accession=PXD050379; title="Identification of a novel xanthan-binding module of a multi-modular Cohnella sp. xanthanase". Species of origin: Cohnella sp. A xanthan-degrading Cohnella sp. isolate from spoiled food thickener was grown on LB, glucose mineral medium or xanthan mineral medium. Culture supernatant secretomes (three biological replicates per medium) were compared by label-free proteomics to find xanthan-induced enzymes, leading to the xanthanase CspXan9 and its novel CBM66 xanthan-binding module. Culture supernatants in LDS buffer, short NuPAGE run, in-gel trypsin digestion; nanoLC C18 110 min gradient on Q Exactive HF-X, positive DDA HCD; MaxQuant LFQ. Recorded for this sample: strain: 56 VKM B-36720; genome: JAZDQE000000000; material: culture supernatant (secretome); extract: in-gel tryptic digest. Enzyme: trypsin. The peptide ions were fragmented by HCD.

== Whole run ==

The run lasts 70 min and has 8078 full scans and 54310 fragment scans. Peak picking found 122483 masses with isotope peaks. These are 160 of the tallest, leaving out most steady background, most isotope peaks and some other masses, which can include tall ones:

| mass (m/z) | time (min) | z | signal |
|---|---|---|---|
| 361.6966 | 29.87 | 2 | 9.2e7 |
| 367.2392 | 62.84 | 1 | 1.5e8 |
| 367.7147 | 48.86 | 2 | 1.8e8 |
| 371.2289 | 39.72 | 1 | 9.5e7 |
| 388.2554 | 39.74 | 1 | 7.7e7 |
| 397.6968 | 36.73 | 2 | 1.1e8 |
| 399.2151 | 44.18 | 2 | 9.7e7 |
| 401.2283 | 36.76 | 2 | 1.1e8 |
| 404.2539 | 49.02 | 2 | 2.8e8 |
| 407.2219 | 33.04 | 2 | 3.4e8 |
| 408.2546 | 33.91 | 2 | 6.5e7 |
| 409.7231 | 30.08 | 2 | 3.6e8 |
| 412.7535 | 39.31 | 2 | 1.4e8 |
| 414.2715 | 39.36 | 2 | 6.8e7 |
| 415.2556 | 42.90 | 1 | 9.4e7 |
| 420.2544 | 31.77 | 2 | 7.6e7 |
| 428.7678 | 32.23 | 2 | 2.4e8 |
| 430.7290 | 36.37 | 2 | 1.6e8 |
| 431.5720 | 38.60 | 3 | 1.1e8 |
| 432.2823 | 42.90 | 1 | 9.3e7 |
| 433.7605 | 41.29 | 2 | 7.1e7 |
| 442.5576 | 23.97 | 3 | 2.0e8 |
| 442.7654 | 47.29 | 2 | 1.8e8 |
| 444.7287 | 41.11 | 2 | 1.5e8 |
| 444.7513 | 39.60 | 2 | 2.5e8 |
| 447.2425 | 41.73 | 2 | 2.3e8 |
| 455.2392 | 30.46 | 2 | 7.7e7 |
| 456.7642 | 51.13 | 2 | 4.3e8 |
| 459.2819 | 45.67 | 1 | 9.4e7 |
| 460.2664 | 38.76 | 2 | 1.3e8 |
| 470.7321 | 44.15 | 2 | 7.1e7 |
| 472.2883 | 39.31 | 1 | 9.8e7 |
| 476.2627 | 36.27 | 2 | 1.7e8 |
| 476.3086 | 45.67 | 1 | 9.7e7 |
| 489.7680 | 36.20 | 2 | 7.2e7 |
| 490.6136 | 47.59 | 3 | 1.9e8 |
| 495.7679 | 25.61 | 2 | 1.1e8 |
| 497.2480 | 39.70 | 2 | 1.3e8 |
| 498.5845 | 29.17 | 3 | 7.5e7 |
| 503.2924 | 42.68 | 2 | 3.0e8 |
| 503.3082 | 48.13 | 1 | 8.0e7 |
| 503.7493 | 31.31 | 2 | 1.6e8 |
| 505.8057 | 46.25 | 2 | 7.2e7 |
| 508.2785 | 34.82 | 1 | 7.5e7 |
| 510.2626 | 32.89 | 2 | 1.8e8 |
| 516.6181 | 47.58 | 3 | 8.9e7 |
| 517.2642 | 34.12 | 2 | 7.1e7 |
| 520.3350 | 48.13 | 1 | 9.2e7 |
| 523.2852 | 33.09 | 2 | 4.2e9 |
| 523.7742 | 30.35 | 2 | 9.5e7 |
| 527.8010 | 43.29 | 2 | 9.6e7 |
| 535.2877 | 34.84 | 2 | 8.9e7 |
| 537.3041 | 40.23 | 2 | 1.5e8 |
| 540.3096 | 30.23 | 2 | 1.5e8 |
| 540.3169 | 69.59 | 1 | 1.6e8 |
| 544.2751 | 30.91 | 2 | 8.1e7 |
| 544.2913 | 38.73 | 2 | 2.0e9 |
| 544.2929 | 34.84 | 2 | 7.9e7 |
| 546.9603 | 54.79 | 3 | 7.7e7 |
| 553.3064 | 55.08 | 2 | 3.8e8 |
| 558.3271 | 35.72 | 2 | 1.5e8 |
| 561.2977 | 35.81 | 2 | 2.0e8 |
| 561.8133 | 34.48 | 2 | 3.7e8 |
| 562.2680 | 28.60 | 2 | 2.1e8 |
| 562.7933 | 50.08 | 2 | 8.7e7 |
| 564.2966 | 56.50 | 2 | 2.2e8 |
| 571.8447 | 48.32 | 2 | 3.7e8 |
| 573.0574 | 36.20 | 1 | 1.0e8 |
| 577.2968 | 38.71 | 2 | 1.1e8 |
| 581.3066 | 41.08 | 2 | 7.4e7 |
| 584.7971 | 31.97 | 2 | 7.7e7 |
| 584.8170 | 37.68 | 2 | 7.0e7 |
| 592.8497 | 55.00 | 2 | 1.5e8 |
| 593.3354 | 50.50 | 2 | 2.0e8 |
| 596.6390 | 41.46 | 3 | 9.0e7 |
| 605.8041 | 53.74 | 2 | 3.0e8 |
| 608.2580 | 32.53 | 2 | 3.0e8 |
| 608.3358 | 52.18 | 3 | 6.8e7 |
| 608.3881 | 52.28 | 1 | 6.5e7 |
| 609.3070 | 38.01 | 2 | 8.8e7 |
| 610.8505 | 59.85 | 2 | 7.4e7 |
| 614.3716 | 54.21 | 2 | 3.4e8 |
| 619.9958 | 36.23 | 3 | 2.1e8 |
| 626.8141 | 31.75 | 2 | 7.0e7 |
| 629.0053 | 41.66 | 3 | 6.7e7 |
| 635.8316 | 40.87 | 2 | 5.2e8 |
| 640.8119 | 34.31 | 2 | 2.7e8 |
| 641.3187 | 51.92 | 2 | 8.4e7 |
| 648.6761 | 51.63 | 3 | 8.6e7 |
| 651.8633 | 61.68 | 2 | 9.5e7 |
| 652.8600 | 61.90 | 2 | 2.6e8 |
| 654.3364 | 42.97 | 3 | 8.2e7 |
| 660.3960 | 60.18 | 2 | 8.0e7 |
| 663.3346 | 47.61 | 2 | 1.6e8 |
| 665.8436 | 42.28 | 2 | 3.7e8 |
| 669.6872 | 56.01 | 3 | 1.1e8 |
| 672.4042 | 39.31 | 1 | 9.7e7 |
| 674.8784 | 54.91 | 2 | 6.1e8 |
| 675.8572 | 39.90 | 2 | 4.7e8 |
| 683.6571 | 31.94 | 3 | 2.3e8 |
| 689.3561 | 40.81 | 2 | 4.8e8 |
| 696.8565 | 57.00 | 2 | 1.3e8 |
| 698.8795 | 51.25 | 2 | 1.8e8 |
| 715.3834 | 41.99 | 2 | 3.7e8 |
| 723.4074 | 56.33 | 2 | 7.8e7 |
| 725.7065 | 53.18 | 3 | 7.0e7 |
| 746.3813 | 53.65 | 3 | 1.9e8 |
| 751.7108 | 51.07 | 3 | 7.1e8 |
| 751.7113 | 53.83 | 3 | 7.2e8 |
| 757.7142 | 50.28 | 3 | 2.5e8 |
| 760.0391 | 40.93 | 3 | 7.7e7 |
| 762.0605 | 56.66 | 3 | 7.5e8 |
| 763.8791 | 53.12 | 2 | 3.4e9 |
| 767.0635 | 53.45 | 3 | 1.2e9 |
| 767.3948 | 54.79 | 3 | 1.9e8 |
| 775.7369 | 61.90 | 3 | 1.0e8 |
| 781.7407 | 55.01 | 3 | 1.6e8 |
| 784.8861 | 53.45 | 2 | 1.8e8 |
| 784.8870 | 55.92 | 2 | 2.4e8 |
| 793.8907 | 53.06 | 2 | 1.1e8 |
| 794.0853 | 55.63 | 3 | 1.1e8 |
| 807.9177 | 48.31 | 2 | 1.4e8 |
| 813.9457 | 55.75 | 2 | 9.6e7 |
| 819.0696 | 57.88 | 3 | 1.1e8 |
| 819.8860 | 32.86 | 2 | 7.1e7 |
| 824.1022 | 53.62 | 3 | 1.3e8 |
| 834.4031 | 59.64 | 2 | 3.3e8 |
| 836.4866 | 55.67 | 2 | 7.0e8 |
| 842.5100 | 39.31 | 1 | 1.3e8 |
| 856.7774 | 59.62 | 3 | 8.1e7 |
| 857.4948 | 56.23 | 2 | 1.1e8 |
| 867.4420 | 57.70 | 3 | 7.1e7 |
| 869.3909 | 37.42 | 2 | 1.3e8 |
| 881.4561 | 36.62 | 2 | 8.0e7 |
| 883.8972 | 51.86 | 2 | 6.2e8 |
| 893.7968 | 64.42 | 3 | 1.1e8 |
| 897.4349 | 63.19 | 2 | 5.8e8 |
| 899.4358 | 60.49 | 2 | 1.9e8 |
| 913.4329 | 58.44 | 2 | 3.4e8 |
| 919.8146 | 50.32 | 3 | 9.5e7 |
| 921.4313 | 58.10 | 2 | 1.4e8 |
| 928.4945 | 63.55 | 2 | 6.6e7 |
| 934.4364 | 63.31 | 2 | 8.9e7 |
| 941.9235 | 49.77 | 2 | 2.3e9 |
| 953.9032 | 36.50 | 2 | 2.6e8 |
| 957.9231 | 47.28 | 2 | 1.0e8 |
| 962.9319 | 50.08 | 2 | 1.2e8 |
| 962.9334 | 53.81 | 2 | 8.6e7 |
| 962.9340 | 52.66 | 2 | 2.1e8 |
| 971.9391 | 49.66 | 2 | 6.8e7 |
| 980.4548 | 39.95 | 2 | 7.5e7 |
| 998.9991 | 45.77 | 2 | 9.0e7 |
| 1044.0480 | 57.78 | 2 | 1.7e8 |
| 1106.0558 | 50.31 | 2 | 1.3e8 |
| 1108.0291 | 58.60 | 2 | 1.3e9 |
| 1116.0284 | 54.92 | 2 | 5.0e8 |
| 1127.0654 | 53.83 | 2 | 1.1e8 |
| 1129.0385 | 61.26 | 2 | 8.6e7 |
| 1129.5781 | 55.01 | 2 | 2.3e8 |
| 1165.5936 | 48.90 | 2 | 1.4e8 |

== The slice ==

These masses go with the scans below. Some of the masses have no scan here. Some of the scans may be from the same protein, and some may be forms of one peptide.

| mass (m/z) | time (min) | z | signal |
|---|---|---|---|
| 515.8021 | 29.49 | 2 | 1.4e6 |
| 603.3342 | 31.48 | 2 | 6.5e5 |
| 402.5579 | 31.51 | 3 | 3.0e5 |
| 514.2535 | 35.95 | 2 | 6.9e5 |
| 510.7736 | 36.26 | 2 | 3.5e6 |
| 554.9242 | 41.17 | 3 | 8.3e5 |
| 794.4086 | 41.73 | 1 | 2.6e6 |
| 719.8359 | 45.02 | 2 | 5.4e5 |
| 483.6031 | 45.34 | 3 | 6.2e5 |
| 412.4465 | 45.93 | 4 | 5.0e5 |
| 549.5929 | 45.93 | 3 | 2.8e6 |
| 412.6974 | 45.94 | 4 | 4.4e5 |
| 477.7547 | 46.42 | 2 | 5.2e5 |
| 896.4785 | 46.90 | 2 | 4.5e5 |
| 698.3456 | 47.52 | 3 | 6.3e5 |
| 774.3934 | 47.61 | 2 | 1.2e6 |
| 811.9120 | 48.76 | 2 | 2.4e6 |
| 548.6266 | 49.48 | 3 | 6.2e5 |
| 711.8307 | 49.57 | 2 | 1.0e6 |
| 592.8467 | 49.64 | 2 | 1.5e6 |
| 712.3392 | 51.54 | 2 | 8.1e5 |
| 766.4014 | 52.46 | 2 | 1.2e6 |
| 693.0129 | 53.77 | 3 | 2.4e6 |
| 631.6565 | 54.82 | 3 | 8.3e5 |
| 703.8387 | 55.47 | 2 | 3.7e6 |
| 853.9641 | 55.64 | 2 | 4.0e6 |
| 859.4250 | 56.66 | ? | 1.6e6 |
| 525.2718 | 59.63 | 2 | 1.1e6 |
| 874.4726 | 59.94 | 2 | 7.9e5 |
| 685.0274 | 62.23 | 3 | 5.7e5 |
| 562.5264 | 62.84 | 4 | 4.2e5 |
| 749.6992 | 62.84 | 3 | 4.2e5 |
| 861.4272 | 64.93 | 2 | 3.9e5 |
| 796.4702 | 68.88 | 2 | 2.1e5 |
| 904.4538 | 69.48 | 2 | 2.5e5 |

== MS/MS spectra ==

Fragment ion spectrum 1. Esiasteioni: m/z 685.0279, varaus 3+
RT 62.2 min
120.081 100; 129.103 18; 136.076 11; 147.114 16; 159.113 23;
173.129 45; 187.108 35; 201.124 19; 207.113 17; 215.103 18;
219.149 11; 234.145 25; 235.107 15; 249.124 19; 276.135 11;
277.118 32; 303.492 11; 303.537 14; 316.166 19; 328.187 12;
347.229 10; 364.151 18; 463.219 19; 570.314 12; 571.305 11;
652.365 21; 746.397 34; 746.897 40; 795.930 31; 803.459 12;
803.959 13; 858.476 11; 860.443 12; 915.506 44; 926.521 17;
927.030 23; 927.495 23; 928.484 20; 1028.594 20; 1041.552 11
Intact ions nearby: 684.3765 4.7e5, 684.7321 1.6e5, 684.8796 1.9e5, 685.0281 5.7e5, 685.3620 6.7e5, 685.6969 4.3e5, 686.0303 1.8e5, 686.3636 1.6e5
Ion assignments:
147.114	y1
234.145	y2
347.229	y3
858.476	y8
915.506	y9
1028.594	y10
652.365	y12^2
746.397	y14^2
795.930	y15^2
860.443	y16^2
187.108	b2
463.219	b4
129.103	y1-H2O
570.314	y11-NH3^2
316.166	b3-H2O
159.113	a2
173.129	internal-LS-CO
201.124	internal-LS
207.113	internal-SF-CO
235.107	internal-SF
249.124	internal-FE-CO
276.135	internal-FQ
277.118	internal-FE
364.151	internal-SFE
120.081	immonium F
746.897	y14^2 M+1
Assignment: VSFEVGMFQLGGHGLFLSK
Probability correct: 0.99
Alternatives: none
From: Ornithine carbamoyltransferase (argF, A0ABT6TU46, Cohnella hashimotonis)

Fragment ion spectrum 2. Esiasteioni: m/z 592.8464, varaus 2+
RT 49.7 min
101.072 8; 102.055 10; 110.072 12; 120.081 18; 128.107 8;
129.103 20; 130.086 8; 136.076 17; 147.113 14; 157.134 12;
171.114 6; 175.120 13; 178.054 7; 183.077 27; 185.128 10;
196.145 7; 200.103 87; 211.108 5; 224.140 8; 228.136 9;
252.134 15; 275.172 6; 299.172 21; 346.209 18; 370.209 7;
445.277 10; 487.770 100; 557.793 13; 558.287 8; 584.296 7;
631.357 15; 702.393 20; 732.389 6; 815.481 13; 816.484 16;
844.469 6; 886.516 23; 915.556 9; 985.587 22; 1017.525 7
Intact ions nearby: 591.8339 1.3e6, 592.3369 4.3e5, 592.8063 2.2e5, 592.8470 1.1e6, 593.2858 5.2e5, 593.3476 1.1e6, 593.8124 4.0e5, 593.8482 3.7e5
Ion assignments:
147.113	y1
275.172	y2
346.209	y3
445.277	y4
631.357	y5
702.393	y6
815.481	y7
886.516	y8
985.587	y9
200.103	b2
299.172	b3
370.209	b4
129.103	y1-H2O
130.086	y1-NH3
183.077	b2-NH3
157.134	internal-AL-CO
171.114	internal-VA
185.128	internal-AL
228.136	internal-QV
101.072	immonium Q
Assignment: AQVALAWVAQK
Probability correct: 0.99
Alternatives: none
From: Aldo/keto reductase (KB449_34840, A0ABT6TTW1, Cohnella hashimotonis)

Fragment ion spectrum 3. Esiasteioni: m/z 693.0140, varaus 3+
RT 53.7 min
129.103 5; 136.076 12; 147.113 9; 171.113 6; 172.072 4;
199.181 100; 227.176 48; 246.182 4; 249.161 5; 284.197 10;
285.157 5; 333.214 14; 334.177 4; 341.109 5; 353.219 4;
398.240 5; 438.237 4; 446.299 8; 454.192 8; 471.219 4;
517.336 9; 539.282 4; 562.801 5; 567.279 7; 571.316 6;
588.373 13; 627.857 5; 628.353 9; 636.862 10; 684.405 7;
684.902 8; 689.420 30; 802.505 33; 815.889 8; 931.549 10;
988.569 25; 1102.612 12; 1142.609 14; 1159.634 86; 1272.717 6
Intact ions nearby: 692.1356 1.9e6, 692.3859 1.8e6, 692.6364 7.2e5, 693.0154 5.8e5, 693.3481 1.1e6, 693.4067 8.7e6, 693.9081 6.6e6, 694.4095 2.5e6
Ion assignments:
147.113	y1
815.889	y16^2
171.113	b2
334.177	b3
129.103	y1-H2O
136.076	immonium Y
Assignment: VAYIGDGNNMVHSLMIGASK
Probability correct: 0.55
Alternatives: VAYIGDGNNVLHSLM[Oxidation]MGAAK (prob. 0.05)
Another sequence also explains some of the peaks.
From: Ornithine carbamoyltransferase (argF, A0ABT6TU46, Cohnella hashimotonis), if the peptide is right

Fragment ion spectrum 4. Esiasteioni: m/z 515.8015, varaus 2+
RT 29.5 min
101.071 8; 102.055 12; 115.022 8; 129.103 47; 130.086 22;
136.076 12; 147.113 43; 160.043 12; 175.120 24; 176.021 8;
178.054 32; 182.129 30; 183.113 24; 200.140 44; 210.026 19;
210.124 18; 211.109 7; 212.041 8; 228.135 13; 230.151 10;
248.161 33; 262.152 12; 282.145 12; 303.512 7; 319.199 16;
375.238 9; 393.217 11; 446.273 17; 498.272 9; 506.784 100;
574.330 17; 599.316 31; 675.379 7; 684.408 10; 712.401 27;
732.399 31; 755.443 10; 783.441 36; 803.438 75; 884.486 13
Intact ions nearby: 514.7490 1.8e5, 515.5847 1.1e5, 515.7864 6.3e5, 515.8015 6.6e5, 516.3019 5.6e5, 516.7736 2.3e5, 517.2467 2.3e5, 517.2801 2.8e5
Ion assignments:
147.113	y1
248.161	y2
319.199	y3
599.316	b5
712.401	b6
783.441	b7
884.486	b8
129.103	y1-H2O
130.086	y1-NH3
230.151	y2-H2O
684.408	a6
755.443	a7
102.055	immonium E
Assignment: RDEVVIATK
Probability correct: 0.98
Alternatives: none
From: Aldo/keto reductase (KB449_34840, A0ABT6TTW1, Cohnella hashimotonis)

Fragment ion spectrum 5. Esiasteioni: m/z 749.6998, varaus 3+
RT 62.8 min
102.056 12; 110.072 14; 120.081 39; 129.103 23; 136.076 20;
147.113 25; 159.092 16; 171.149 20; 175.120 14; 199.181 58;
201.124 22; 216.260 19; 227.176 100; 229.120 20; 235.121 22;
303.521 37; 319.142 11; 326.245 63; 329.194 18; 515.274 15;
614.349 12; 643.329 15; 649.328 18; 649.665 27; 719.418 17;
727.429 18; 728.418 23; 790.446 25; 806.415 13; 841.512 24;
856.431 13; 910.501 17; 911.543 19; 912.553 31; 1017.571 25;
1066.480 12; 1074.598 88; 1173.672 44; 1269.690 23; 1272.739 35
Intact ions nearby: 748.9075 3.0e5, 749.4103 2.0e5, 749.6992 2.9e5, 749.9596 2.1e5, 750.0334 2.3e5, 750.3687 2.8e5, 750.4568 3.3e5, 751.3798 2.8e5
Ion assignments:
147.113	y1
910.501	y8
856.431	y15^2
649.328	y17^3
319.142	b5^2
129.103	y1-H2O
102.056	immonium E
110.072	immonium H
159.092	immonium W
649.665	y17^3 M+1
Assignment: WDPHTPIEETMEALHDVVK
Probability correct: 0.60
Alternatives: none
From: Aldo/keto reductase (KB449_34840, A0ABT6TTW1, Cohnella hashimotonis), if the peptide is right

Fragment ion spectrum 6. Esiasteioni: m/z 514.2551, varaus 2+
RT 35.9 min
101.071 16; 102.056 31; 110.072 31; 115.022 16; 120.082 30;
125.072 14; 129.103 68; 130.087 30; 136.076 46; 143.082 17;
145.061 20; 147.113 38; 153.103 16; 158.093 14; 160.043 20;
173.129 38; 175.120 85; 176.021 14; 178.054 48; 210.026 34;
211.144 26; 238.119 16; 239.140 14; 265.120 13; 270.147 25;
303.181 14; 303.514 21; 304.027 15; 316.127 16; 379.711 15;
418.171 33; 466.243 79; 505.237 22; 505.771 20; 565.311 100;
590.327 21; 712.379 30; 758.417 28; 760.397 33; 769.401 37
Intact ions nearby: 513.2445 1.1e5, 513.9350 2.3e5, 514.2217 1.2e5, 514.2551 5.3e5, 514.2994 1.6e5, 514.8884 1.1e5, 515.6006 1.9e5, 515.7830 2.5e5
Ion assignments:
175.120	y1
303.181	y3
466.243	y4
565.311	y5
712.379	y6
769.401	y7
145.061	b2
316.127	b4
158.093	y1-NH3
120.082	immonium F
136.076	immonium Y
Assignment: SGNGFVYAGR
Probability correct: 0.99
Alternatives: none
From: Phage protein (KB449_26735, A0ABT6TRL1, Cohnella hashimotonis)

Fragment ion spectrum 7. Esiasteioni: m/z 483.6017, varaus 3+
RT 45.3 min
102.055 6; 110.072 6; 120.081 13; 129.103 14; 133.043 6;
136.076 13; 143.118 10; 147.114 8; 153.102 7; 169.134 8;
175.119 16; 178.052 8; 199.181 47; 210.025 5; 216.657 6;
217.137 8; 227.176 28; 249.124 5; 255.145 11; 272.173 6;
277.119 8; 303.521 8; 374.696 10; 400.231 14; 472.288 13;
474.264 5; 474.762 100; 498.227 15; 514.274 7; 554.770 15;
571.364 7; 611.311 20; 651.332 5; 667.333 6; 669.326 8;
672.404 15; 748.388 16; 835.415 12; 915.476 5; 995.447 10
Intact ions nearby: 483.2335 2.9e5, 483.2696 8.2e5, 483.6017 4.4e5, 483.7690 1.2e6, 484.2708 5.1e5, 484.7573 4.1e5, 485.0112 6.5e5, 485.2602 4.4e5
Ion assignments:
175.119	y1
400.231	y4
514.274	y5
651.332	y6
748.388	y7
374.696	y7^2
835.415	y8
995.447	y9
498.227	y9^2
554.770	y10^2
611.311	y11^2
227.176	b2
249.124	y5-NH3^2
199.181	a2
110.072	immonium H
133.043	immonium C(cam)
Assignment: LLLLC[Carbamidomethyl]SPHNPAGR at M+1
Probability correct: 0.99
Alternatives: none
From: cysteine-S-conjugate beta-lyase (KB449_17680, A0ABT6TLX4, Cohnella hashimotonis)

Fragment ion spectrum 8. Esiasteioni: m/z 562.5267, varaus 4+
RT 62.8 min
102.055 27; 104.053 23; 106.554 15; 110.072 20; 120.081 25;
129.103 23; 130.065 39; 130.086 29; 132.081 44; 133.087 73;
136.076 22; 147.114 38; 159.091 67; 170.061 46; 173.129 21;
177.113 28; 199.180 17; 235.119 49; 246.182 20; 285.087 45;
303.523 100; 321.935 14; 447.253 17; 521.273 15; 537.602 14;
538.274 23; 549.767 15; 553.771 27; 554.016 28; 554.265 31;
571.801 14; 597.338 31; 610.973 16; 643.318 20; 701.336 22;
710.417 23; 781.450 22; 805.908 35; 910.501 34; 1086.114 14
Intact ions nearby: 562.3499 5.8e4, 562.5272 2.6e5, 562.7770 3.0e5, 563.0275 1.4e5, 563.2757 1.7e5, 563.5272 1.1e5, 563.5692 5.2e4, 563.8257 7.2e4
Ion assignments:
147.114	y1
246.182	y2
173.129	y3^2
597.338	y5
710.417	y6
781.450	y7
910.501	y8
521.273	y9^2
571.801	y10^2
805.908	y14^2
537.602	y14^3
129.103	y1-H2O
130.086	y1-NH3
102.055	immonium E
104.053	immonium M
110.072	immonium H
159.091	immonium W
Assignment: WDPHTPIEETMEALHDVVK
Probability correct: 0.99
Alternatives: none
From: Aldo/keto reductase (KB449_34840, A0ABT6TTW1, Cohnella hashimotonis)

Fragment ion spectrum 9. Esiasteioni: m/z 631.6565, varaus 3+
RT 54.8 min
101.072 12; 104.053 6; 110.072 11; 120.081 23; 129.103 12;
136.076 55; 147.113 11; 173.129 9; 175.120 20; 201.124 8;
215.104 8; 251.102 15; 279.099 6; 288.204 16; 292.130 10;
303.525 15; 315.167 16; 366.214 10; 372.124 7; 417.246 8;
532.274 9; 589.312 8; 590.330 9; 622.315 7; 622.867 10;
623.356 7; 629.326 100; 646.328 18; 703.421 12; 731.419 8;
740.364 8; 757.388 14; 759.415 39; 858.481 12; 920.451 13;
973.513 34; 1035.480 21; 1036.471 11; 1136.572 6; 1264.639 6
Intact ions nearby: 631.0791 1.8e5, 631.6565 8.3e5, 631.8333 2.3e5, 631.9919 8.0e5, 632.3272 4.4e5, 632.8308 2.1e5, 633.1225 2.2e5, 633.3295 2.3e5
Ion assignments:
175.120	y1
288.204	y2
417.246	y3
532.274	y4
629.326	y5
315.167	y5^2
757.388	y6
920.451	y7
1035.480	y8
589.312	b5
646.328	b6
759.415	b7
858.481	b8
973.513	b9
1136.572	b10
1264.639	b11
740.364	y6-NH3
731.419	a7
215.104	internal-VD
251.102	internal-DY-CO
279.099	internal-DY
292.130	internal-YQ
101.072	immonium Q
120.081	immonium F
136.076	immonium Y
Assignment: GRDFLGLVDYQPDEIR
Probability correct: 0.99
Alternatives: none
From: Ornithine carbamoyltransferase (argF, A0ABT6TU46, Cohnella hashimotonis)

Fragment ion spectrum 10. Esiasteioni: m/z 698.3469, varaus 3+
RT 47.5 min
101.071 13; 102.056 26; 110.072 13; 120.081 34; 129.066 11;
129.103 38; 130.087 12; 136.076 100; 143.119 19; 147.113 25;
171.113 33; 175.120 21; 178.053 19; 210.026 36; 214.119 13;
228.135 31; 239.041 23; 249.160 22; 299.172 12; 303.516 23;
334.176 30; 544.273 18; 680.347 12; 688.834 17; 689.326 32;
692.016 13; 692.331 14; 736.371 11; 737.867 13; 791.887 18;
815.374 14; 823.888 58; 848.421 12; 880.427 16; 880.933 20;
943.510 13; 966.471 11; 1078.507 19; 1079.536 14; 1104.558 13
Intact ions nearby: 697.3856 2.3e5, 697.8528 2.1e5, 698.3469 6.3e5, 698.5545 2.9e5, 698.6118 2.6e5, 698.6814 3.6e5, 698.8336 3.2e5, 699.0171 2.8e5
Ion assignments:
147.113	y1
943.510	y9
737.867	y14^2
823.888	y16^2
880.427	y17^2
171.113	b2
334.176	b3
129.103	y1-H2O
130.087	y1-NH3
791.887	y16-CH4SO^2
815.374	y16-NH3^2
143.119	a2
101.071	internal-GA-CO
129.066	internal-GA
110.072	immonium H
136.076	immonium Y
880.933	y17^2 M+1
Assignment: VAYIGDGNNM[Oxidation]VHSLMIGASK
Probability correct: 0.85
Alternatives: none
From: Ornithine carbamoyltransferase (argF, A0ABT6TU46, Cohnella hashimotonis)

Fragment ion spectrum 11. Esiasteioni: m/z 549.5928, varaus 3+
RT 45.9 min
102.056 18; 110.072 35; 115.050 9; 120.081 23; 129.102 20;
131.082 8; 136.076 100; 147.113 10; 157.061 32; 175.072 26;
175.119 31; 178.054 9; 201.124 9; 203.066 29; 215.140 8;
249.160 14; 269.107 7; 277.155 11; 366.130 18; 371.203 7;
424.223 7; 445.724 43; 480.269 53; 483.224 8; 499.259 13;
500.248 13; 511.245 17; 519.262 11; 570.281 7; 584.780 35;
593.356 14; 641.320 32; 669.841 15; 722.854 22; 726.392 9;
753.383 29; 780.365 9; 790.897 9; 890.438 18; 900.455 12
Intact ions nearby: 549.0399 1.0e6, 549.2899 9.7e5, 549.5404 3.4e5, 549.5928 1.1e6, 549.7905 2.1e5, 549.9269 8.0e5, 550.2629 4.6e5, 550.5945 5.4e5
Ion assignments:
175.119	y1
480.269	y4
593.356	y5
753.383	y6
890.438	y7
445.724	y7^2
511.245	y8^2
584.780	y9^2
641.320	y10^2
722.854	y11^2
780.365	y12^2
203.066	b2
366.130	b3
175.072	a2
249.160	internal-YL-CO
269.107	internal-MH
277.155	internal-YL
424.223	internal-YLF
110.072	immonium H
120.081	immonium F
136.076	immonium Y
Assignment: SDYLFMHC[Carbamidomethyl]LPAHR
Probability correct: 0.99
Alternatives: none
From: Ornithine carbamoyltransferase (argF, A0ABT6TU46, Cohnella hashimotonis)

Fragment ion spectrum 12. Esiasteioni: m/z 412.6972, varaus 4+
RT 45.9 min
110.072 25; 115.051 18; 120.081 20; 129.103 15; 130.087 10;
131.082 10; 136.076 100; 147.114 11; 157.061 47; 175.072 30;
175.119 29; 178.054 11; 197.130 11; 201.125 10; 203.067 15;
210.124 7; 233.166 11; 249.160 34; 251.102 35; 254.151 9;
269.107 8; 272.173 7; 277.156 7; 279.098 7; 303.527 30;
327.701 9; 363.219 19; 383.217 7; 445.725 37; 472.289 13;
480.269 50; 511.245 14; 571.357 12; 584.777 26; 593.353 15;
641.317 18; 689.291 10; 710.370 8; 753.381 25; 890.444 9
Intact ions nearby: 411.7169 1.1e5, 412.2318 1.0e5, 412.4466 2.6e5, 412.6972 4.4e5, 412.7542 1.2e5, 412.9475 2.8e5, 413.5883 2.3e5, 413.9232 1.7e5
Ion assignments:
175.119	y1
383.217	y3
480.269	y4
593.353	y5
753.381	y6
890.444	y7
445.725	y7^2
511.245	y8^2
584.777	y9^2
641.317	y10^2
203.067	b2
175.072	a2
249.160	internal-YL-CO
251.102	internal-DY-CO
269.107	internal-MH
277.156	internal-YL
279.098	internal-DY
110.072	immonium H
120.081	immonium F
136.076	immonium Y
Assignment: SDYLFMHC[Carbamidomethyl]LPAHR at M+1
Probability correct: 0.99
Alternatives: none
From: Ornithine carbamoyltransferase (argF, A0ABT6TU46, Cohnella hashimotonis)

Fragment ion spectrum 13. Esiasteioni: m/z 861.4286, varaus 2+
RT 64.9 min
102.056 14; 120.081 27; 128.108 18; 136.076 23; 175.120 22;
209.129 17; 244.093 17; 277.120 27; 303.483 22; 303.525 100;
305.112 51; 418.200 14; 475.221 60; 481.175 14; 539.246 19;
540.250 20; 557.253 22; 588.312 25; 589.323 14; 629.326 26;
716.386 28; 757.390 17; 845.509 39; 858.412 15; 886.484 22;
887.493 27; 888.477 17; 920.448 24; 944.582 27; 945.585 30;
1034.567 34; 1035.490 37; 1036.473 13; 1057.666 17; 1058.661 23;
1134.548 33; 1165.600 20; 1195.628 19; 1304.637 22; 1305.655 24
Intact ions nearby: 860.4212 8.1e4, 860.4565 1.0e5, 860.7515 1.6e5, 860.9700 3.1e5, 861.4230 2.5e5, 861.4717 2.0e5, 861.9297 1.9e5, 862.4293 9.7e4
Compared with scan 9, the neutral mass is about 171.11 Da lighter. Recurring here: scan 9's y1, y5, y6, y7 and y8. Shifted by that mass: scan 9's b5 to 418.200 (b3 here), b6 to 475.221 (b4 here), b7 to 588.312 (b5 here).
Ion assignments:
175.120	y1
629.326	y5
757.390	y6
920.448	y7
1035.490	y8
1134.548	y9
1304.637	y11
305.112	b2
418.200	b3
475.221	b4
588.312	b5
277.120	a2
102.056	immonium E
120.081	immonium F
136.076	immonium Y
Assignment: [Acetyl]-DFLGLVDYQPDEIR
Probability correct: 0.85
Alternatives: none
From: Ornithine carbamoyltransferase (argF, A0ABT6TU46, Cohnella hashimotonis)

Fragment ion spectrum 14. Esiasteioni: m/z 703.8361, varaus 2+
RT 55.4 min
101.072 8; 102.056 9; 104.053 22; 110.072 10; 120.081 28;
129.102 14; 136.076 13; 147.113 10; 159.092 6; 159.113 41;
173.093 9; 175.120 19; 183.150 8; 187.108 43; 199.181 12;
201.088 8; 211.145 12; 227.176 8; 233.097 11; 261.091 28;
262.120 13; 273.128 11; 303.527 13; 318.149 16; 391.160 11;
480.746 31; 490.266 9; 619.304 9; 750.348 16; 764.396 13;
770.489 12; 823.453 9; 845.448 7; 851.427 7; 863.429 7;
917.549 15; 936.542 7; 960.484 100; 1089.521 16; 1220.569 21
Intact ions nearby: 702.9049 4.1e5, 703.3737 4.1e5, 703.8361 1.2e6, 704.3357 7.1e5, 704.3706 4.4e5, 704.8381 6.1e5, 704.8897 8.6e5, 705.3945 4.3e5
Ion assignments:
175.120	y1
490.266	y4
619.304	y5
750.348	y6
863.429	y7
960.484	y8
480.746	y8^2
1089.521	y9
1220.569	y10
187.108	b2
318.149	b3
159.113	a2
183.150	internal-PL-CO
211.145	internal-PL
233.097	internal-ME-CO
261.091	internal-ME
102.056	immonium E
104.053	immonium M
Assignment: SVMEPLMELSDR
Probability correct: 0.99
Alternatives: none
From: Anti-sigma factor antagonist (KB449_21720, A0ABT6TLI0, Cohnella hashimotonis)

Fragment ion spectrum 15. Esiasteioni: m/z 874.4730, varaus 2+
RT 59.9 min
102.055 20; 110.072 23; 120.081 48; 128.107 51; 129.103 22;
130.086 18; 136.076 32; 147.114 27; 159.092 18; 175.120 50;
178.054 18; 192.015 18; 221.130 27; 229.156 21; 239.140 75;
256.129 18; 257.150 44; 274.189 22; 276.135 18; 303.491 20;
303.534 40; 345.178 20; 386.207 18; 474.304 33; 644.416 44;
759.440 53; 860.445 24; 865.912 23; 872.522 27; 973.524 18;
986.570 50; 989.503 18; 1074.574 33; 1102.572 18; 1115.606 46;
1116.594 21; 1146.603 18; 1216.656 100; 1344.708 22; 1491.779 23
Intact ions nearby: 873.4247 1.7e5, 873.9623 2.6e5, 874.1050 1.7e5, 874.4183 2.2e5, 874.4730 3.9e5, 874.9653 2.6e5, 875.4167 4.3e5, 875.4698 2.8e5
Ion assignments:
175.120	y1
274.189	y2
474.304	y4
644.416	y6
759.440	y7
872.522	y8
986.570	y9
1115.606	y10
1216.656	y11
1344.708	y12
1491.779	y13
257.150	b2
989.503	b8
239.140	b2-H2O
386.207	b3-H2O
128.107	a1
229.156	a2
276.135	internal-FQ
102.055	immonium E
120.081	immonium F
Assignment: [Acetyl]-LTFQTENLDGLTVVR
Probability correct: 0.75
Alternatives: none
From: Anti-sigma factor antagonist (KB449_21720, A0ABT6TLI0, Cohnella hashimotonis), if the peptide is right

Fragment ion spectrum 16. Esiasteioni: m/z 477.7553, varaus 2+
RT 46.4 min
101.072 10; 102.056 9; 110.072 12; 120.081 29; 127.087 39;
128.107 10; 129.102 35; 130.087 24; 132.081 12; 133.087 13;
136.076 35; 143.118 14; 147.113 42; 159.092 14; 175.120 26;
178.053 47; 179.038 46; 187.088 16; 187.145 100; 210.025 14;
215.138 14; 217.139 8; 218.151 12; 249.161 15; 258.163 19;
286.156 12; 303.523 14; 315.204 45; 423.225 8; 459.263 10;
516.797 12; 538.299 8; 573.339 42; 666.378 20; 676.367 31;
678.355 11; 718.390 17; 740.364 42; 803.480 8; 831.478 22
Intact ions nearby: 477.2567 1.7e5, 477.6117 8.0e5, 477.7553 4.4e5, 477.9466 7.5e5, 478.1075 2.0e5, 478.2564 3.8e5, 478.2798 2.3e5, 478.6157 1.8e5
Ion assignments:
147.113	y1
423.225	y3
740.364	y6
215.138	b2
129.102	y1-H2O
130.087	y1-NH3
676.367	y6-CH4SO
187.145	a2
102.056	immonium E
120.081	immonium F
Assignment: TLGM[Oxidation]IFEK
Probability correct: 0.90
Alternatives: none
From: Ornithine carbamoyltransferase (argF, A0ABT6TU46, Cohnella hashimotonis)

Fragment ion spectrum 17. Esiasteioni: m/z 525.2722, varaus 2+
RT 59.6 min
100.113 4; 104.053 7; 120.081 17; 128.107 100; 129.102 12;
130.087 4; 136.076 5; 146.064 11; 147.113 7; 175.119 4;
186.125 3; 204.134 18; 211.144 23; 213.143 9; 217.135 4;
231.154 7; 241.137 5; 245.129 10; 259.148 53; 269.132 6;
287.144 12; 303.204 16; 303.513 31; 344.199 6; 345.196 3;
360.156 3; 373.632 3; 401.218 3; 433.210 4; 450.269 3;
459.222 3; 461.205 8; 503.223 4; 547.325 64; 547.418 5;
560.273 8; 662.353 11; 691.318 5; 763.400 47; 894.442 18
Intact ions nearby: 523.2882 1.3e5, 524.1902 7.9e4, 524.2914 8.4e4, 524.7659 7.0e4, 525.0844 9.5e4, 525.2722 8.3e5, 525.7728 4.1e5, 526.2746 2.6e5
Ion assignments:
147.113	y1
204.134	y2
303.204	y3
450.269	y4
547.325	y5
503.223	b3
129.102	y1-H2O
130.087	y1-NH3
186.125	y2-H2O
344.199	internal-PFV
401.218	internal-PFVG
120.081	immonium F
Assignment: C[Carbamidomethyl]WRPFVGK
Probability correct: 0.90
Alternatives: none
From: Carboxylic ester hydrolase (KB449_18580, A0ABT6TM26, Cohnella hashimotonis)

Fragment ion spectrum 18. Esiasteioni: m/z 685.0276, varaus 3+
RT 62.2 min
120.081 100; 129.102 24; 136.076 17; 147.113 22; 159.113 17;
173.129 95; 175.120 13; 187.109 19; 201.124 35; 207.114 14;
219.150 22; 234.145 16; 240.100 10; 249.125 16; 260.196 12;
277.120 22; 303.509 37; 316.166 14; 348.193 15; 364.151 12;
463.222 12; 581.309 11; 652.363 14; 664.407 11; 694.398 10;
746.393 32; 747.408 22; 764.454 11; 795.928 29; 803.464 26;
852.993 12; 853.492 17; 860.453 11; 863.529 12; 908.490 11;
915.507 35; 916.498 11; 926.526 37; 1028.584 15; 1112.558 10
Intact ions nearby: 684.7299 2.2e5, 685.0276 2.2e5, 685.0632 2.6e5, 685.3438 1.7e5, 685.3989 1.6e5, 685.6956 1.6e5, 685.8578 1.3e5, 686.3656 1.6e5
The same precursor as scan 1 and at about the same time. Recurring here: scan 1's y1, y2, y9, y10, y12^2, y14^2, y15^2 and y16^2.
Ion assignments:
147.113	y1
234.145	y2
664.407	y6
915.507	y9
1028.584	y10
652.363	y12^2
746.393	y14^2
795.928	y15^2
860.453	y16^2
187.109	b2
463.222	b4
129.102	y1-H2O
316.166	b3-H2O
159.113	a2
348.193	internal-FLS
364.151	internal-SFE
120.081	immonium F
Assignment: VSFEVGMFQLGGHGLFLSK
Probability correct: 0.99
Alternatives: none
From: Ornithine carbamoyltransferase (argF, A0ABT6TU46, Cohnella hashimotonis)

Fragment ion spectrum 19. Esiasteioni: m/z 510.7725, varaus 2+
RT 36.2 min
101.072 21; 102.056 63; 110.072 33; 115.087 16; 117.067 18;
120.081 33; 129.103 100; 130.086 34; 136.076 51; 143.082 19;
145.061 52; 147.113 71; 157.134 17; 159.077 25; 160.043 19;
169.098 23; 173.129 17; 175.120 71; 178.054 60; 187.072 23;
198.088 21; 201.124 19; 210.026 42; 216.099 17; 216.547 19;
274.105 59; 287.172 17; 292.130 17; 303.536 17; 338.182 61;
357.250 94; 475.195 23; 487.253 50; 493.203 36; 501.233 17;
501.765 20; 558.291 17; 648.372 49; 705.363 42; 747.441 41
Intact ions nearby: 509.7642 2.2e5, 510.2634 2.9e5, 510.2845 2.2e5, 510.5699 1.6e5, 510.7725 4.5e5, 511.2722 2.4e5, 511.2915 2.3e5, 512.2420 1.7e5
Ion assignments:
147.113	y1
357.250	y3
648.372	y5
747.441	y6
145.061	b2
274.105	b3
129.103	y1-H2O
130.086	y1-NH3
117.067	a2
501.765	prec-H2O^2
101.072	immonium Q
102.056	immonium E
136.076	immonium Y
Assignment: SGEVYQPLK
Probability correct: 0.99
Alternatives: none
From: Ornithine carbamoyltransferase (argF, A0ABT6TU46, Cohnella hashimotonis)

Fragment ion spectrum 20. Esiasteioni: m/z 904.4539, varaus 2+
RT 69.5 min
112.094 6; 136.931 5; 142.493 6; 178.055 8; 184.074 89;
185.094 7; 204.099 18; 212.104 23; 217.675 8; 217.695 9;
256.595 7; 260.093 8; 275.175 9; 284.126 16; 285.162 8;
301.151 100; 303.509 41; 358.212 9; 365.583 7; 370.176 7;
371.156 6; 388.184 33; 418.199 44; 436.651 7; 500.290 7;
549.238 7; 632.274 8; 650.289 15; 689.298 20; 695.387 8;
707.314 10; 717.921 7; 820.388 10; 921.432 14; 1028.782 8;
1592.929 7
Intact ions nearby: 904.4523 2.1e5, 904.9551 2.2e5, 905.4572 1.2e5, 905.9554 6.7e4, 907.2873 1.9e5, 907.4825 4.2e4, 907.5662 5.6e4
Ion assignments:
204.099	y2
301.151	y3
388.184	y4
418.199	b3
549.238	b4
650.289	b5
707.314	b6
820.388	b7
921.432	b8
284.126	y3-NH3
370.176	y4-H2O
371.156	y4-NH3
285.162	b2-H2O
632.274	b5-H2O
689.298	b6-H2O
275.175	a2
185.094	internal-SP
212.104	internal-PN
358.212	internal-PFL
500.290	internal-PFLAA
Assignment: [Acetyl]-LFDMTGITPFLAASPNA
Probability correct: 0.90
Alternatives: none
From: Anti-sigma factor antagonist (KB449_21720, A0ABT6TLI0, Cohnella hashimotonis)

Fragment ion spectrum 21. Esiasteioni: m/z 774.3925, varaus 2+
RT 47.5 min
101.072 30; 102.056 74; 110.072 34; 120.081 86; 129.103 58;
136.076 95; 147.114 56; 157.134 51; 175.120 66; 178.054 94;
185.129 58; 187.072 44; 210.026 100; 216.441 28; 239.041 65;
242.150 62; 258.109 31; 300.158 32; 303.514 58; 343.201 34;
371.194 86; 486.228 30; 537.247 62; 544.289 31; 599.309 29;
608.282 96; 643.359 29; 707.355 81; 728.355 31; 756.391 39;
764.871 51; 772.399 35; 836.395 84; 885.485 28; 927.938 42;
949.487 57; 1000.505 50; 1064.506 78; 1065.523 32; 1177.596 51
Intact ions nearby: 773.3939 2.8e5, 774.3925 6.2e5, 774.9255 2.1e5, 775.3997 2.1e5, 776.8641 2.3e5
Ion assignments:
175.120	y1
537.247	y4
608.282	y5
707.355	y6
836.395	y7
949.487	y8
1064.506	y9
1177.596	y10
185.129	b2
242.150	b3
371.194	b4
599.309	b6
544.289	y5-CH4SO
772.399	y7-CH4SO
885.485	y8-CH4SO
1000.505	y9-CH4SO
157.134	a2
343.201	a4
258.109	internal-AGE
300.158	internal-GEL
101.072	immonium Q
102.056	immonium E
Assignment: IAGELDLEVASQM[Oxidation]R
Probability correct: 0.99
Alternatives: none
From: Anti-sigma factor antagonist (KB449_21720, A0ABT6TLI0, Cohnella hashimotonis)

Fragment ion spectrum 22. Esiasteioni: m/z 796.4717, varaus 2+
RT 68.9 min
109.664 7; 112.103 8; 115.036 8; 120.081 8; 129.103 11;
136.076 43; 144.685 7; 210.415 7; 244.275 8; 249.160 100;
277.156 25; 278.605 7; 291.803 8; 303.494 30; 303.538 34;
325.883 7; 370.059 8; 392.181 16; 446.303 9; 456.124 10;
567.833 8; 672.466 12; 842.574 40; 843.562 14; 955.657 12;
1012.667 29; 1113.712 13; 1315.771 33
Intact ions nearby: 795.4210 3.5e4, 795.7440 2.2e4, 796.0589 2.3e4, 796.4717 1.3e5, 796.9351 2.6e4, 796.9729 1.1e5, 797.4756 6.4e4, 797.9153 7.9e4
Ion assignments:
446.303	y4
672.466	y6
842.574	y8
955.657	y9
1012.667	y10
1113.712	y11
1315.771	y13
277.156	b2
392.181	b3
129.103	y1-H2O
249.160	a2
136.076	immonium Y
Assignment: YIDSTGIGILISIVK
Probability correct: 0.99
Alternatives: none
From: Anti-sigma factor antagonist (KB449_21720, A0ABT6TLI0, Cohnella hashimotonis)

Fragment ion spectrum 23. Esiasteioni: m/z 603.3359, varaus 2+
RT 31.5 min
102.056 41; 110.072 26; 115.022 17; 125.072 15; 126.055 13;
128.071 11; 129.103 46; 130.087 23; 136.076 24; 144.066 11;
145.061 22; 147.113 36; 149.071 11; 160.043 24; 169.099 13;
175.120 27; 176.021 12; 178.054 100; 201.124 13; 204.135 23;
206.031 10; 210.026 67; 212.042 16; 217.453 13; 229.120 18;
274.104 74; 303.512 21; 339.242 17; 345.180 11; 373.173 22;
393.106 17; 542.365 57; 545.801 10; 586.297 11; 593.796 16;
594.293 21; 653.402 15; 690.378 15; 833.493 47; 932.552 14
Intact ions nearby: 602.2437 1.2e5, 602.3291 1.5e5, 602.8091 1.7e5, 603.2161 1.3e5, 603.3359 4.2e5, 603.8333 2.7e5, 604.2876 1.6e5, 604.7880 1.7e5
Relative to scan 19, this peptide measures about 185.13 Da heavier. Shared peaks include scan 19's b2, b3 and y1. Moved by the same mass: scan 19's y3 to 542.365 (y5 here), y5 to 833.493 (y7 here), y6 to 932.552 (y8 here).
Ion assignments:
147.113	y1
204.135	y2
542.365	y5
833.493	y7
932.552	y8
145.061	b2
274.104	b3
373.173	b4
129.103	y1-H2O
130.087	y1-NH3
653.402	y6-NH3
345.180	a4
339.242	internal-PLK
102.056	immonium E
136.076	immonium Y
Assignment: SGEVYQPLKGK
Probability correct: 0.99
Alternatives: none
From: Ornithine carbamoyltransferase (argF, A0ABT6TU46, Cohnella hashimotonis)

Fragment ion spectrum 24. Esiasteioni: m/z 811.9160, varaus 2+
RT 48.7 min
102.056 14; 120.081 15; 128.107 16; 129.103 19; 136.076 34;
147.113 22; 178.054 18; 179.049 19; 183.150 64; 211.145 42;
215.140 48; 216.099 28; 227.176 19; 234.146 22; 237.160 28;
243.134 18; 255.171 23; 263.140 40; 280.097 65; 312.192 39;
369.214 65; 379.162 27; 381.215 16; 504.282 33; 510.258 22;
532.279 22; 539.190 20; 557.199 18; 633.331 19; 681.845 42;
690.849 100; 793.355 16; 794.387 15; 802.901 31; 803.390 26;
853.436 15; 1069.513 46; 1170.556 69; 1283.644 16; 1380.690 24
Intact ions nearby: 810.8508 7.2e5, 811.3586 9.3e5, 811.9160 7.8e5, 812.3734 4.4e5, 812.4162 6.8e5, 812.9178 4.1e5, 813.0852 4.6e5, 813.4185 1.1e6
Ion assignments:
147.113	y1
381.215	y3
510.258	y4
853.436	y7
1069.513	y9
1170.556	y10
1283.644	y11
1380.690	y12
690.849	y12^2
243.134	b2
129.103	y1-H2O
681.845	y12-H2O^2
102.056	a1
215.140	a2
312.192	a3
802.901	prec-H2O^2
803.390	prec-NH3^2
183.150	internal-LP-CO
211.145	internal-LP
136.076	immonium Y
Assignment: ELPLTSEE[Methyl]TVEYAK
Probability correct: 0.80
Alternatives: none
From: Stage V sporulation protein R (DFP98_118156, A0A3D9IXS1, Cohnella phaseoli), if the peptide is right

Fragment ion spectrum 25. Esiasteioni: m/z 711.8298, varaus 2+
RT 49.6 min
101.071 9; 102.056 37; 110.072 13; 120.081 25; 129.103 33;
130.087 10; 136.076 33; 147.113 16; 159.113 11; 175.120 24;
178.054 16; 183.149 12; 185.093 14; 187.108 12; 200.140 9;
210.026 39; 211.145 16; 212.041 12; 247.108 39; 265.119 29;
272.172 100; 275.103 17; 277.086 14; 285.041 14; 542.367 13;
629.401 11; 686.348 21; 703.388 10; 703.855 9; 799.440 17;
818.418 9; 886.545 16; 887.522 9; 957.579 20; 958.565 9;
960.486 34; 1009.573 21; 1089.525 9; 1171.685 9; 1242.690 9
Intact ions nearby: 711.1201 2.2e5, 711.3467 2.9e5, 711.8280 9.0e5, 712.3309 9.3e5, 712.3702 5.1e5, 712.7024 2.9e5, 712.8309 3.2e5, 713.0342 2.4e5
Against scan 14, the neutral mass is about 15.99 Da heavier. The peaks in common include that scan's b2, y1, y8 and y9.
Ion assignments:
175.120	y1
960.486	y8
1089.525	y9
187.108	b2
159.113	a2
102.056	immonium E
Assignment: SVM[Oxidation]EPLMELSDR
Probability correct: 0.90
Alternatives: none
From: Anti-sigma factor antagonist (KB449_21720, A0ABT6TLI0, Cohnella hashimotonis)

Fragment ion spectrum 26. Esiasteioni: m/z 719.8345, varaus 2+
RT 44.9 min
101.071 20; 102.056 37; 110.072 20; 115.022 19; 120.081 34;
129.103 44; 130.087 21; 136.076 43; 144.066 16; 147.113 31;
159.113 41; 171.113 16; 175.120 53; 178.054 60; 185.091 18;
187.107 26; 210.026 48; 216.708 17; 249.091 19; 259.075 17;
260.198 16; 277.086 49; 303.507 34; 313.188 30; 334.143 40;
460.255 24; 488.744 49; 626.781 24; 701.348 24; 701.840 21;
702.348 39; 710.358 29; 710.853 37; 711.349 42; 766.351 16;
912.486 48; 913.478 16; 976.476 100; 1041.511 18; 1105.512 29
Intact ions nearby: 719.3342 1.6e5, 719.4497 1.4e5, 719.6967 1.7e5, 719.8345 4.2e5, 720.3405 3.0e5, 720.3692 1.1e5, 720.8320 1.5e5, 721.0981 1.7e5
Against scan 25, the neutral mass is about 16.01 Da heavier. Shared peaks include that scan's b2 and y1. Shifted by that mass: that scan's y8 to 976.476, y9 to 1105.512.
Ion assignments:
175.120	y1
766.351	y6
976.476	y8
488.744	y8^2
1105.512	y9
626.781	y10^2
187.107	b2
334.143	b3
159.113	a2
102.056	immonium E
Assignment: SVM[Oxidation]EPLM[Oxidation]ELSDR
Probability correct: 0.90
Alternatives: none
From: Anti-sigma factor antagonist (KB449_21720, A0ABT6TLI0, Cohnella hashimotonis)

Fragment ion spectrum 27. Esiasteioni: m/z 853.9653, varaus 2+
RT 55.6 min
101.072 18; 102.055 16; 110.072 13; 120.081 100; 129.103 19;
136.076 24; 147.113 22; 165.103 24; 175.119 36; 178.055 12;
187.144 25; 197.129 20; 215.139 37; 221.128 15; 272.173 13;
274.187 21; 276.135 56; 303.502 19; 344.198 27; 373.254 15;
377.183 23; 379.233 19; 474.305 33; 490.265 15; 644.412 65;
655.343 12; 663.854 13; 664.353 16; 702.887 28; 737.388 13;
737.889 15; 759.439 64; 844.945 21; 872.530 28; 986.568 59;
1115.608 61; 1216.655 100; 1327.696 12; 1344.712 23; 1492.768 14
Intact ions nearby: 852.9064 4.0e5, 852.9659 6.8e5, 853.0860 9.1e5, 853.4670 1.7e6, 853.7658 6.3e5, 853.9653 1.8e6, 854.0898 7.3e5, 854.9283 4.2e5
Ion assignments:
175.119	y1
274.187	y2
373.254	y3
474.305	y4
644.412	y6
759.439	y7
872.530	y8
986.568	y9
1115.608	y10
1216.655	y11
1344.712	y12
215.139	b2
490.265	b4
1327.696	y12-NH3
663.854	y12-H2O^2
664.353	y12-NH3^2
737.388	y13-H2O^2
737.889	y13-NH3^2
197.129	b2-H2O
344.198	b3-H2O
187.144	a2
844.945	prec-NH3^2
276.135	internal-FQ
377.183	internal-TFQ
101.072	immonium Q
102.055	immonium E
120.081	immonium F
Assignment: LTFQTENLDGLTVVR at M+1
Probability correct: 0.99
Alternatives: none
From: Anti-sigma factor antagonist (KB449_21720, A0ABT6TLI0, Cohnella hashimotonis)

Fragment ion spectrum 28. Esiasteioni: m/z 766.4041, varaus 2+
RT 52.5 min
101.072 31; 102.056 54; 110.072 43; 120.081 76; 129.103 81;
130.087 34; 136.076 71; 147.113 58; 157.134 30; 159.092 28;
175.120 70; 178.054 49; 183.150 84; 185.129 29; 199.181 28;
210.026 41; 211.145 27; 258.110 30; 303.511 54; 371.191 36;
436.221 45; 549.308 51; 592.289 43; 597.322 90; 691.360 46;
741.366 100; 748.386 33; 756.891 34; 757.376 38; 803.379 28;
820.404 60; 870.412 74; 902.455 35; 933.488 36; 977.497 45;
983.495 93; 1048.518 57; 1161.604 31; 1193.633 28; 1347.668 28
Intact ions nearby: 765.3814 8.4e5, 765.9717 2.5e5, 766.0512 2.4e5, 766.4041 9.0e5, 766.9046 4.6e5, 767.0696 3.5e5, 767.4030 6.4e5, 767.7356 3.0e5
Relative to scan 21, this peptide measures about 15.98 Da lighter. The peaks in common include scan 21's b2, b4 and y1. Moved by the same mass: scan 21's y7 to 820.404, y8 to 933.488, y9 to 1048.518, y10 to 1161.604.
Ion assignments:
175.120	y1
592.289	y5
691.360	y6
820.404	y7
933.488	y8
1048.518	y9
1161.604	y10
1347.668	y12
185.129	b2
371.191	b4
803.379	y7-NH3
157.134	a2
258.110	internal-AGE
101.072	immonium Q
102.056	immonium E
Assignment: IAGELDLEVASQMR
Probability correct: 0.90
Alternatives: none
From: Anti-sigma factor antagonist (KB449_21720, A0ABT6TLI0, Cohnella hashimotonis)

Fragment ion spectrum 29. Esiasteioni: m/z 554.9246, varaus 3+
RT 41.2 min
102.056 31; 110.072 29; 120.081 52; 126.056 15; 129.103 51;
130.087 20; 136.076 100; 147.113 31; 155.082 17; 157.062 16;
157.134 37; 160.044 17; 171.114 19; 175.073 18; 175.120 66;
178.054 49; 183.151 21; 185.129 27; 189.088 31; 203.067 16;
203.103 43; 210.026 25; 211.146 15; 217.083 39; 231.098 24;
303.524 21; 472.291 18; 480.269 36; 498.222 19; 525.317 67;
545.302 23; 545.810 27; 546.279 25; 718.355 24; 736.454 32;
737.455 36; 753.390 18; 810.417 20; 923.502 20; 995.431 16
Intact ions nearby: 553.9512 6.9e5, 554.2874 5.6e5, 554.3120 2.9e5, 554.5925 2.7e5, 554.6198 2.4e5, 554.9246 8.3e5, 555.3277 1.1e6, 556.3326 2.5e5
Relative to scan 11, this peptide measures about 16.00 Da heavier. Recurring here: scan 11's b2, y1, y4 and y6.
Ion assignments:
175.120	y1
480.269	y4
753.390	y6
203.067	b2
175.073	a2
110.072	immonium H
120.081	immonium F
136.076	immonium Y
Assignment: SDYLFM[Oxidation]HC[Carbamidomethyl]LPAHR
Probability correct: 0.90
Alternatives: none
From: Ornithine carbamoyltransferase (argF, A0ABT6TU46, Cohnella hashimotonis)

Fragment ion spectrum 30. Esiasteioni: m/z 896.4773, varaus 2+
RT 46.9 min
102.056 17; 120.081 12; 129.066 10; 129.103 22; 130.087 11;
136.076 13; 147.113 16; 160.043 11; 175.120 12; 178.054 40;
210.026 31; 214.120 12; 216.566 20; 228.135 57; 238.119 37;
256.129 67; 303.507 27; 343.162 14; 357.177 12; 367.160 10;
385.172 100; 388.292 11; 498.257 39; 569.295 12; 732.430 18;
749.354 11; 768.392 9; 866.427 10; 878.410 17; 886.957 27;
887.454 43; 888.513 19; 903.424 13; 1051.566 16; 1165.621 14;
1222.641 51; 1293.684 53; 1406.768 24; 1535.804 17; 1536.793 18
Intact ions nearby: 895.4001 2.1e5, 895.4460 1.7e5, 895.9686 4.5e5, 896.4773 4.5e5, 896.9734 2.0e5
Ion assignments: -
Assignment: none found

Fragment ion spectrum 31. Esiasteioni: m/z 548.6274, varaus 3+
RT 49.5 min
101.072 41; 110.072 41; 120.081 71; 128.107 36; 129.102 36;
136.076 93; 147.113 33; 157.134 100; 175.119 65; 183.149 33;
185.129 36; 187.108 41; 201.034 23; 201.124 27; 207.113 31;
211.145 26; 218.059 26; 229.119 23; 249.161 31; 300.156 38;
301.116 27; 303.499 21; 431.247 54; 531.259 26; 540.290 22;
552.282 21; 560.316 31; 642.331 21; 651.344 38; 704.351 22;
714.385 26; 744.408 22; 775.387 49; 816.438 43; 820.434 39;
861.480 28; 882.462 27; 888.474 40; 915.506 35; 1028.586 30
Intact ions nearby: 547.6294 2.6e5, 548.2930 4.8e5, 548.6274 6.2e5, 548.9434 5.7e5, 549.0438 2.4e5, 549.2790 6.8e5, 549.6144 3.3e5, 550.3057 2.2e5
Ion assignments:
175.119	y1
704.351	y6
775.387	y7
888.474	y8
185.129	b2
300.156	b3
157.134	a2
110.072	immonium H
136.076	immonium Y
Assignment: ALDLGADVIATGHYAR at M+1
Probability correct: 0.90
Alternatives: none
From: tRNA-specific 2-thiouridylase MnmA (mnmA, A0ABT6TLD5, Cohnella hashimotonis)

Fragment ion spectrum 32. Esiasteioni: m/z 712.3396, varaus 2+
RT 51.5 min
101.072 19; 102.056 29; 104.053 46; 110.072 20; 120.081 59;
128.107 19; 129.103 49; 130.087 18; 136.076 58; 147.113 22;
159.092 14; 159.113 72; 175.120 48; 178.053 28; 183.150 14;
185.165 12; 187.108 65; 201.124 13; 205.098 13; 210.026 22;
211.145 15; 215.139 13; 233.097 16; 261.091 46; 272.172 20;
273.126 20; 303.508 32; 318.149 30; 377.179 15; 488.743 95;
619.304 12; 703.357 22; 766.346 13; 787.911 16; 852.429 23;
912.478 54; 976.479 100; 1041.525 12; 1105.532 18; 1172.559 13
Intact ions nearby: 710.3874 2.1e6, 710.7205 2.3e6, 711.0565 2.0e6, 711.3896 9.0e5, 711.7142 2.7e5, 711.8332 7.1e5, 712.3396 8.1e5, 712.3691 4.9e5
Ion assignments:
175.120	y1
377.179	y3
619.304	y5
766.346	y6
976.479	y8
488.743	y8^2
1105.532	y9
187.108	b2
318.149	b3
912.478	y8-CH4SO
1041.525	y9-CH4SO
1172.559	y10-CH4SO
159.113	a2
183.150	internal-PL-CO
201.124	internal-LS
211.145	internal-PL
233.097	internal-ME-CO
261.091	internal-ME
102.056	immonium E
104.053	immonium M
Assignment: SVMEPLM[Oxidation]ELSDR at M+1
Probability correct: 0.99
Alternatives: none
From: Anti-sigma factor antagonist (KB449_21720, A0ABT6TLI0, Cohnella hashimotonis)

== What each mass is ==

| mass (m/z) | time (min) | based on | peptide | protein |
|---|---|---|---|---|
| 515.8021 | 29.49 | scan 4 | RDEVVIATK | Aldo/keto reductase (A0ABT6TTW1) |
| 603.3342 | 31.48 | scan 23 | SGEVYQPLKGK | argF |
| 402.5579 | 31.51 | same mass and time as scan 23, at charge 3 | SGEVYQPLKGK | argF |
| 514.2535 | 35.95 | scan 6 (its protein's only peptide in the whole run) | SGNGFVYAGR | Phage protein (A0ABT6TRL1) (rests on one peptide) |
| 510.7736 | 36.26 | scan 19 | SGEVYQPLK | argF |
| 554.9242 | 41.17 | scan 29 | SDYLFM[Oxidation]HC[Carbamidomethyl]LPAHR | argF |
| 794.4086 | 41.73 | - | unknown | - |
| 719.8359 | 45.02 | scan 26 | SVM[Oxidation]EPLM[Oxidation]ELSDR | Anti-sigma factor antagonist (A0ABT6TLI0) |
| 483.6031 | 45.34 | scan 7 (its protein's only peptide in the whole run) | LLLLC[Carbamidomethyl]SPHNPAGR at M+1 | cysteine-S-conjugate beta-lyase (A0ABT6TLX4) (rests on one peptide) |
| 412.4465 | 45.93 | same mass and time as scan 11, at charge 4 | SDYLFMHC[Carbamidomethyl]LPAHR | argF |
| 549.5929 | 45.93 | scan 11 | SDYLFMHC[Carbamidomethyl]LPAHR | argF |
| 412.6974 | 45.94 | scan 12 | SDYLFMHC[Carbamidomethyl]LPAHR at M+1 | argF |
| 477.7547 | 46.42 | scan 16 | TLGM[Oxidation]IFEK | argF |
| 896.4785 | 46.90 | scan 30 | unknown | - |
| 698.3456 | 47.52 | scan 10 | VAYIGDGNNM[Oxidation]VHSLMIGASK | argF |
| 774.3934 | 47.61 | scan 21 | IAGELDLEVASQM[Oxidation]R | Anti-sigma factor antagonist (A0ABT6TLI0) |
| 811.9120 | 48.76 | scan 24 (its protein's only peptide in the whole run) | ELPLTSEE[Methyl]TVEYAK (uncertain) | Stage V sporulation protein R (A0A3D9IXS1), if the peptide is right (rests on one peptide) |
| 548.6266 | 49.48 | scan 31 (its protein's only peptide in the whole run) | ALDLGADVIATGHYAR at M+1 | mnmA (rests on one peptide) |
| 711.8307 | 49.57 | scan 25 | SVM[Oxidation]EPLMELSDR | Anti-sigma factor antagonist (A0ABT6TLI0) |
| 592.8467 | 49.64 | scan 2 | AQVALAWVAQK | Aldo/keto reductase (A0ABT6TTW1) |
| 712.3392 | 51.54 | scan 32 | SVMEPLM[Oxidation]ELSDR at M+1 | Anti-sigma factor antagonist (A0ABT6TLI0) |
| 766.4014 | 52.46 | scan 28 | IAGELDLEVASQMR | Anti-sigma factor antagonist (A0ABT6TLI0) |
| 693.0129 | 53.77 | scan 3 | VAYIGDGNNMVHSLMIGASK (uncertain) | argF, if the peptide is right |
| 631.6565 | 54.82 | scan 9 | GRDFLGLVDYQPDEIR | argF |
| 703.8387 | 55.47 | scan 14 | SVMEPLMELSDR | Anti-sigma factor antagonist (A0ABT6TLI0) |
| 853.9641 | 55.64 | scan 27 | LTFQTENLDGLTVVR at M+1 | Anti-sigma factor antagonist (A0ABT6TLI0) |
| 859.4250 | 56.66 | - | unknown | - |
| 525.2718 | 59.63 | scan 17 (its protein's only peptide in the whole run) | C[Carbamidomethyl]WRPFVGK | Carboxylic ester hydrolase (A0ABT6TM26) (rests on one peptide) |
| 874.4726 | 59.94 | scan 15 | [Acetyl]-LTFQTENLDGLTVVR (uncertain) | Anti-sigma factor antagonist (A0ABT6TLI0), if the peptide is right |
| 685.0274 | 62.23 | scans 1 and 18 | VSFEVGMFQLGGHGLFLSK | argF |
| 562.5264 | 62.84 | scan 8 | WDPHTPIEETMEALHDVVK | Aldo/keto reductase (A0ABT6TTW1) |
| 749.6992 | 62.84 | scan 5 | WDPHTPIEETMEALHDVVK (uncertain) | Aldo/keto reductase (A0ABT6TTW1), if the peptide is right |
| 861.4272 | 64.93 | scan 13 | [Acetyl]-DFLGLVDYQPDEIR | argF |
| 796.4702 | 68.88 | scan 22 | YIDSTGIGILISIVK | Anti-sigma factor antagonist (A0ABT6TLI0) |
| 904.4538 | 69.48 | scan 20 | [Acetyl]-LFDMTGITPFLAASPNA | Anti-sigma factor antagonist (A0ABT6TLI0) |

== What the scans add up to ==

- Scans 1, 9, 10, 11, 12, 13, 16, 18, 19, 23 and 29: 8 peptides of Ornithine carbamoyltransferase (argF, A0ABT6TU46, Cohnella hashimotonis). These scans cover residues 17-32, 47-65, 72-90, 168-187 and 273-285 of its 320 residues. Scan 3 may belong here too.
- Scans 2, 4 and 8: 3 peptides of Aldo/keto reductase (KB449_34840, A0ABT6TTW1, Cohnella hashimotonis). These scans cover residues 80-88, 131-149 and 268-278 of its 325 residues. Scan 5 may belong here too.
- Scans 14, 20, 21, 22, 25, 26, 27, 28 and 32: 5 peptides of Anti-sigma factor antagonist (KB449_21720, A0ABT6TLI0, Cohnella hashimotonis). These scans cover residues 6-46, 57-71 and 92-108 of its 108 residues. Scan 15 may belong here too.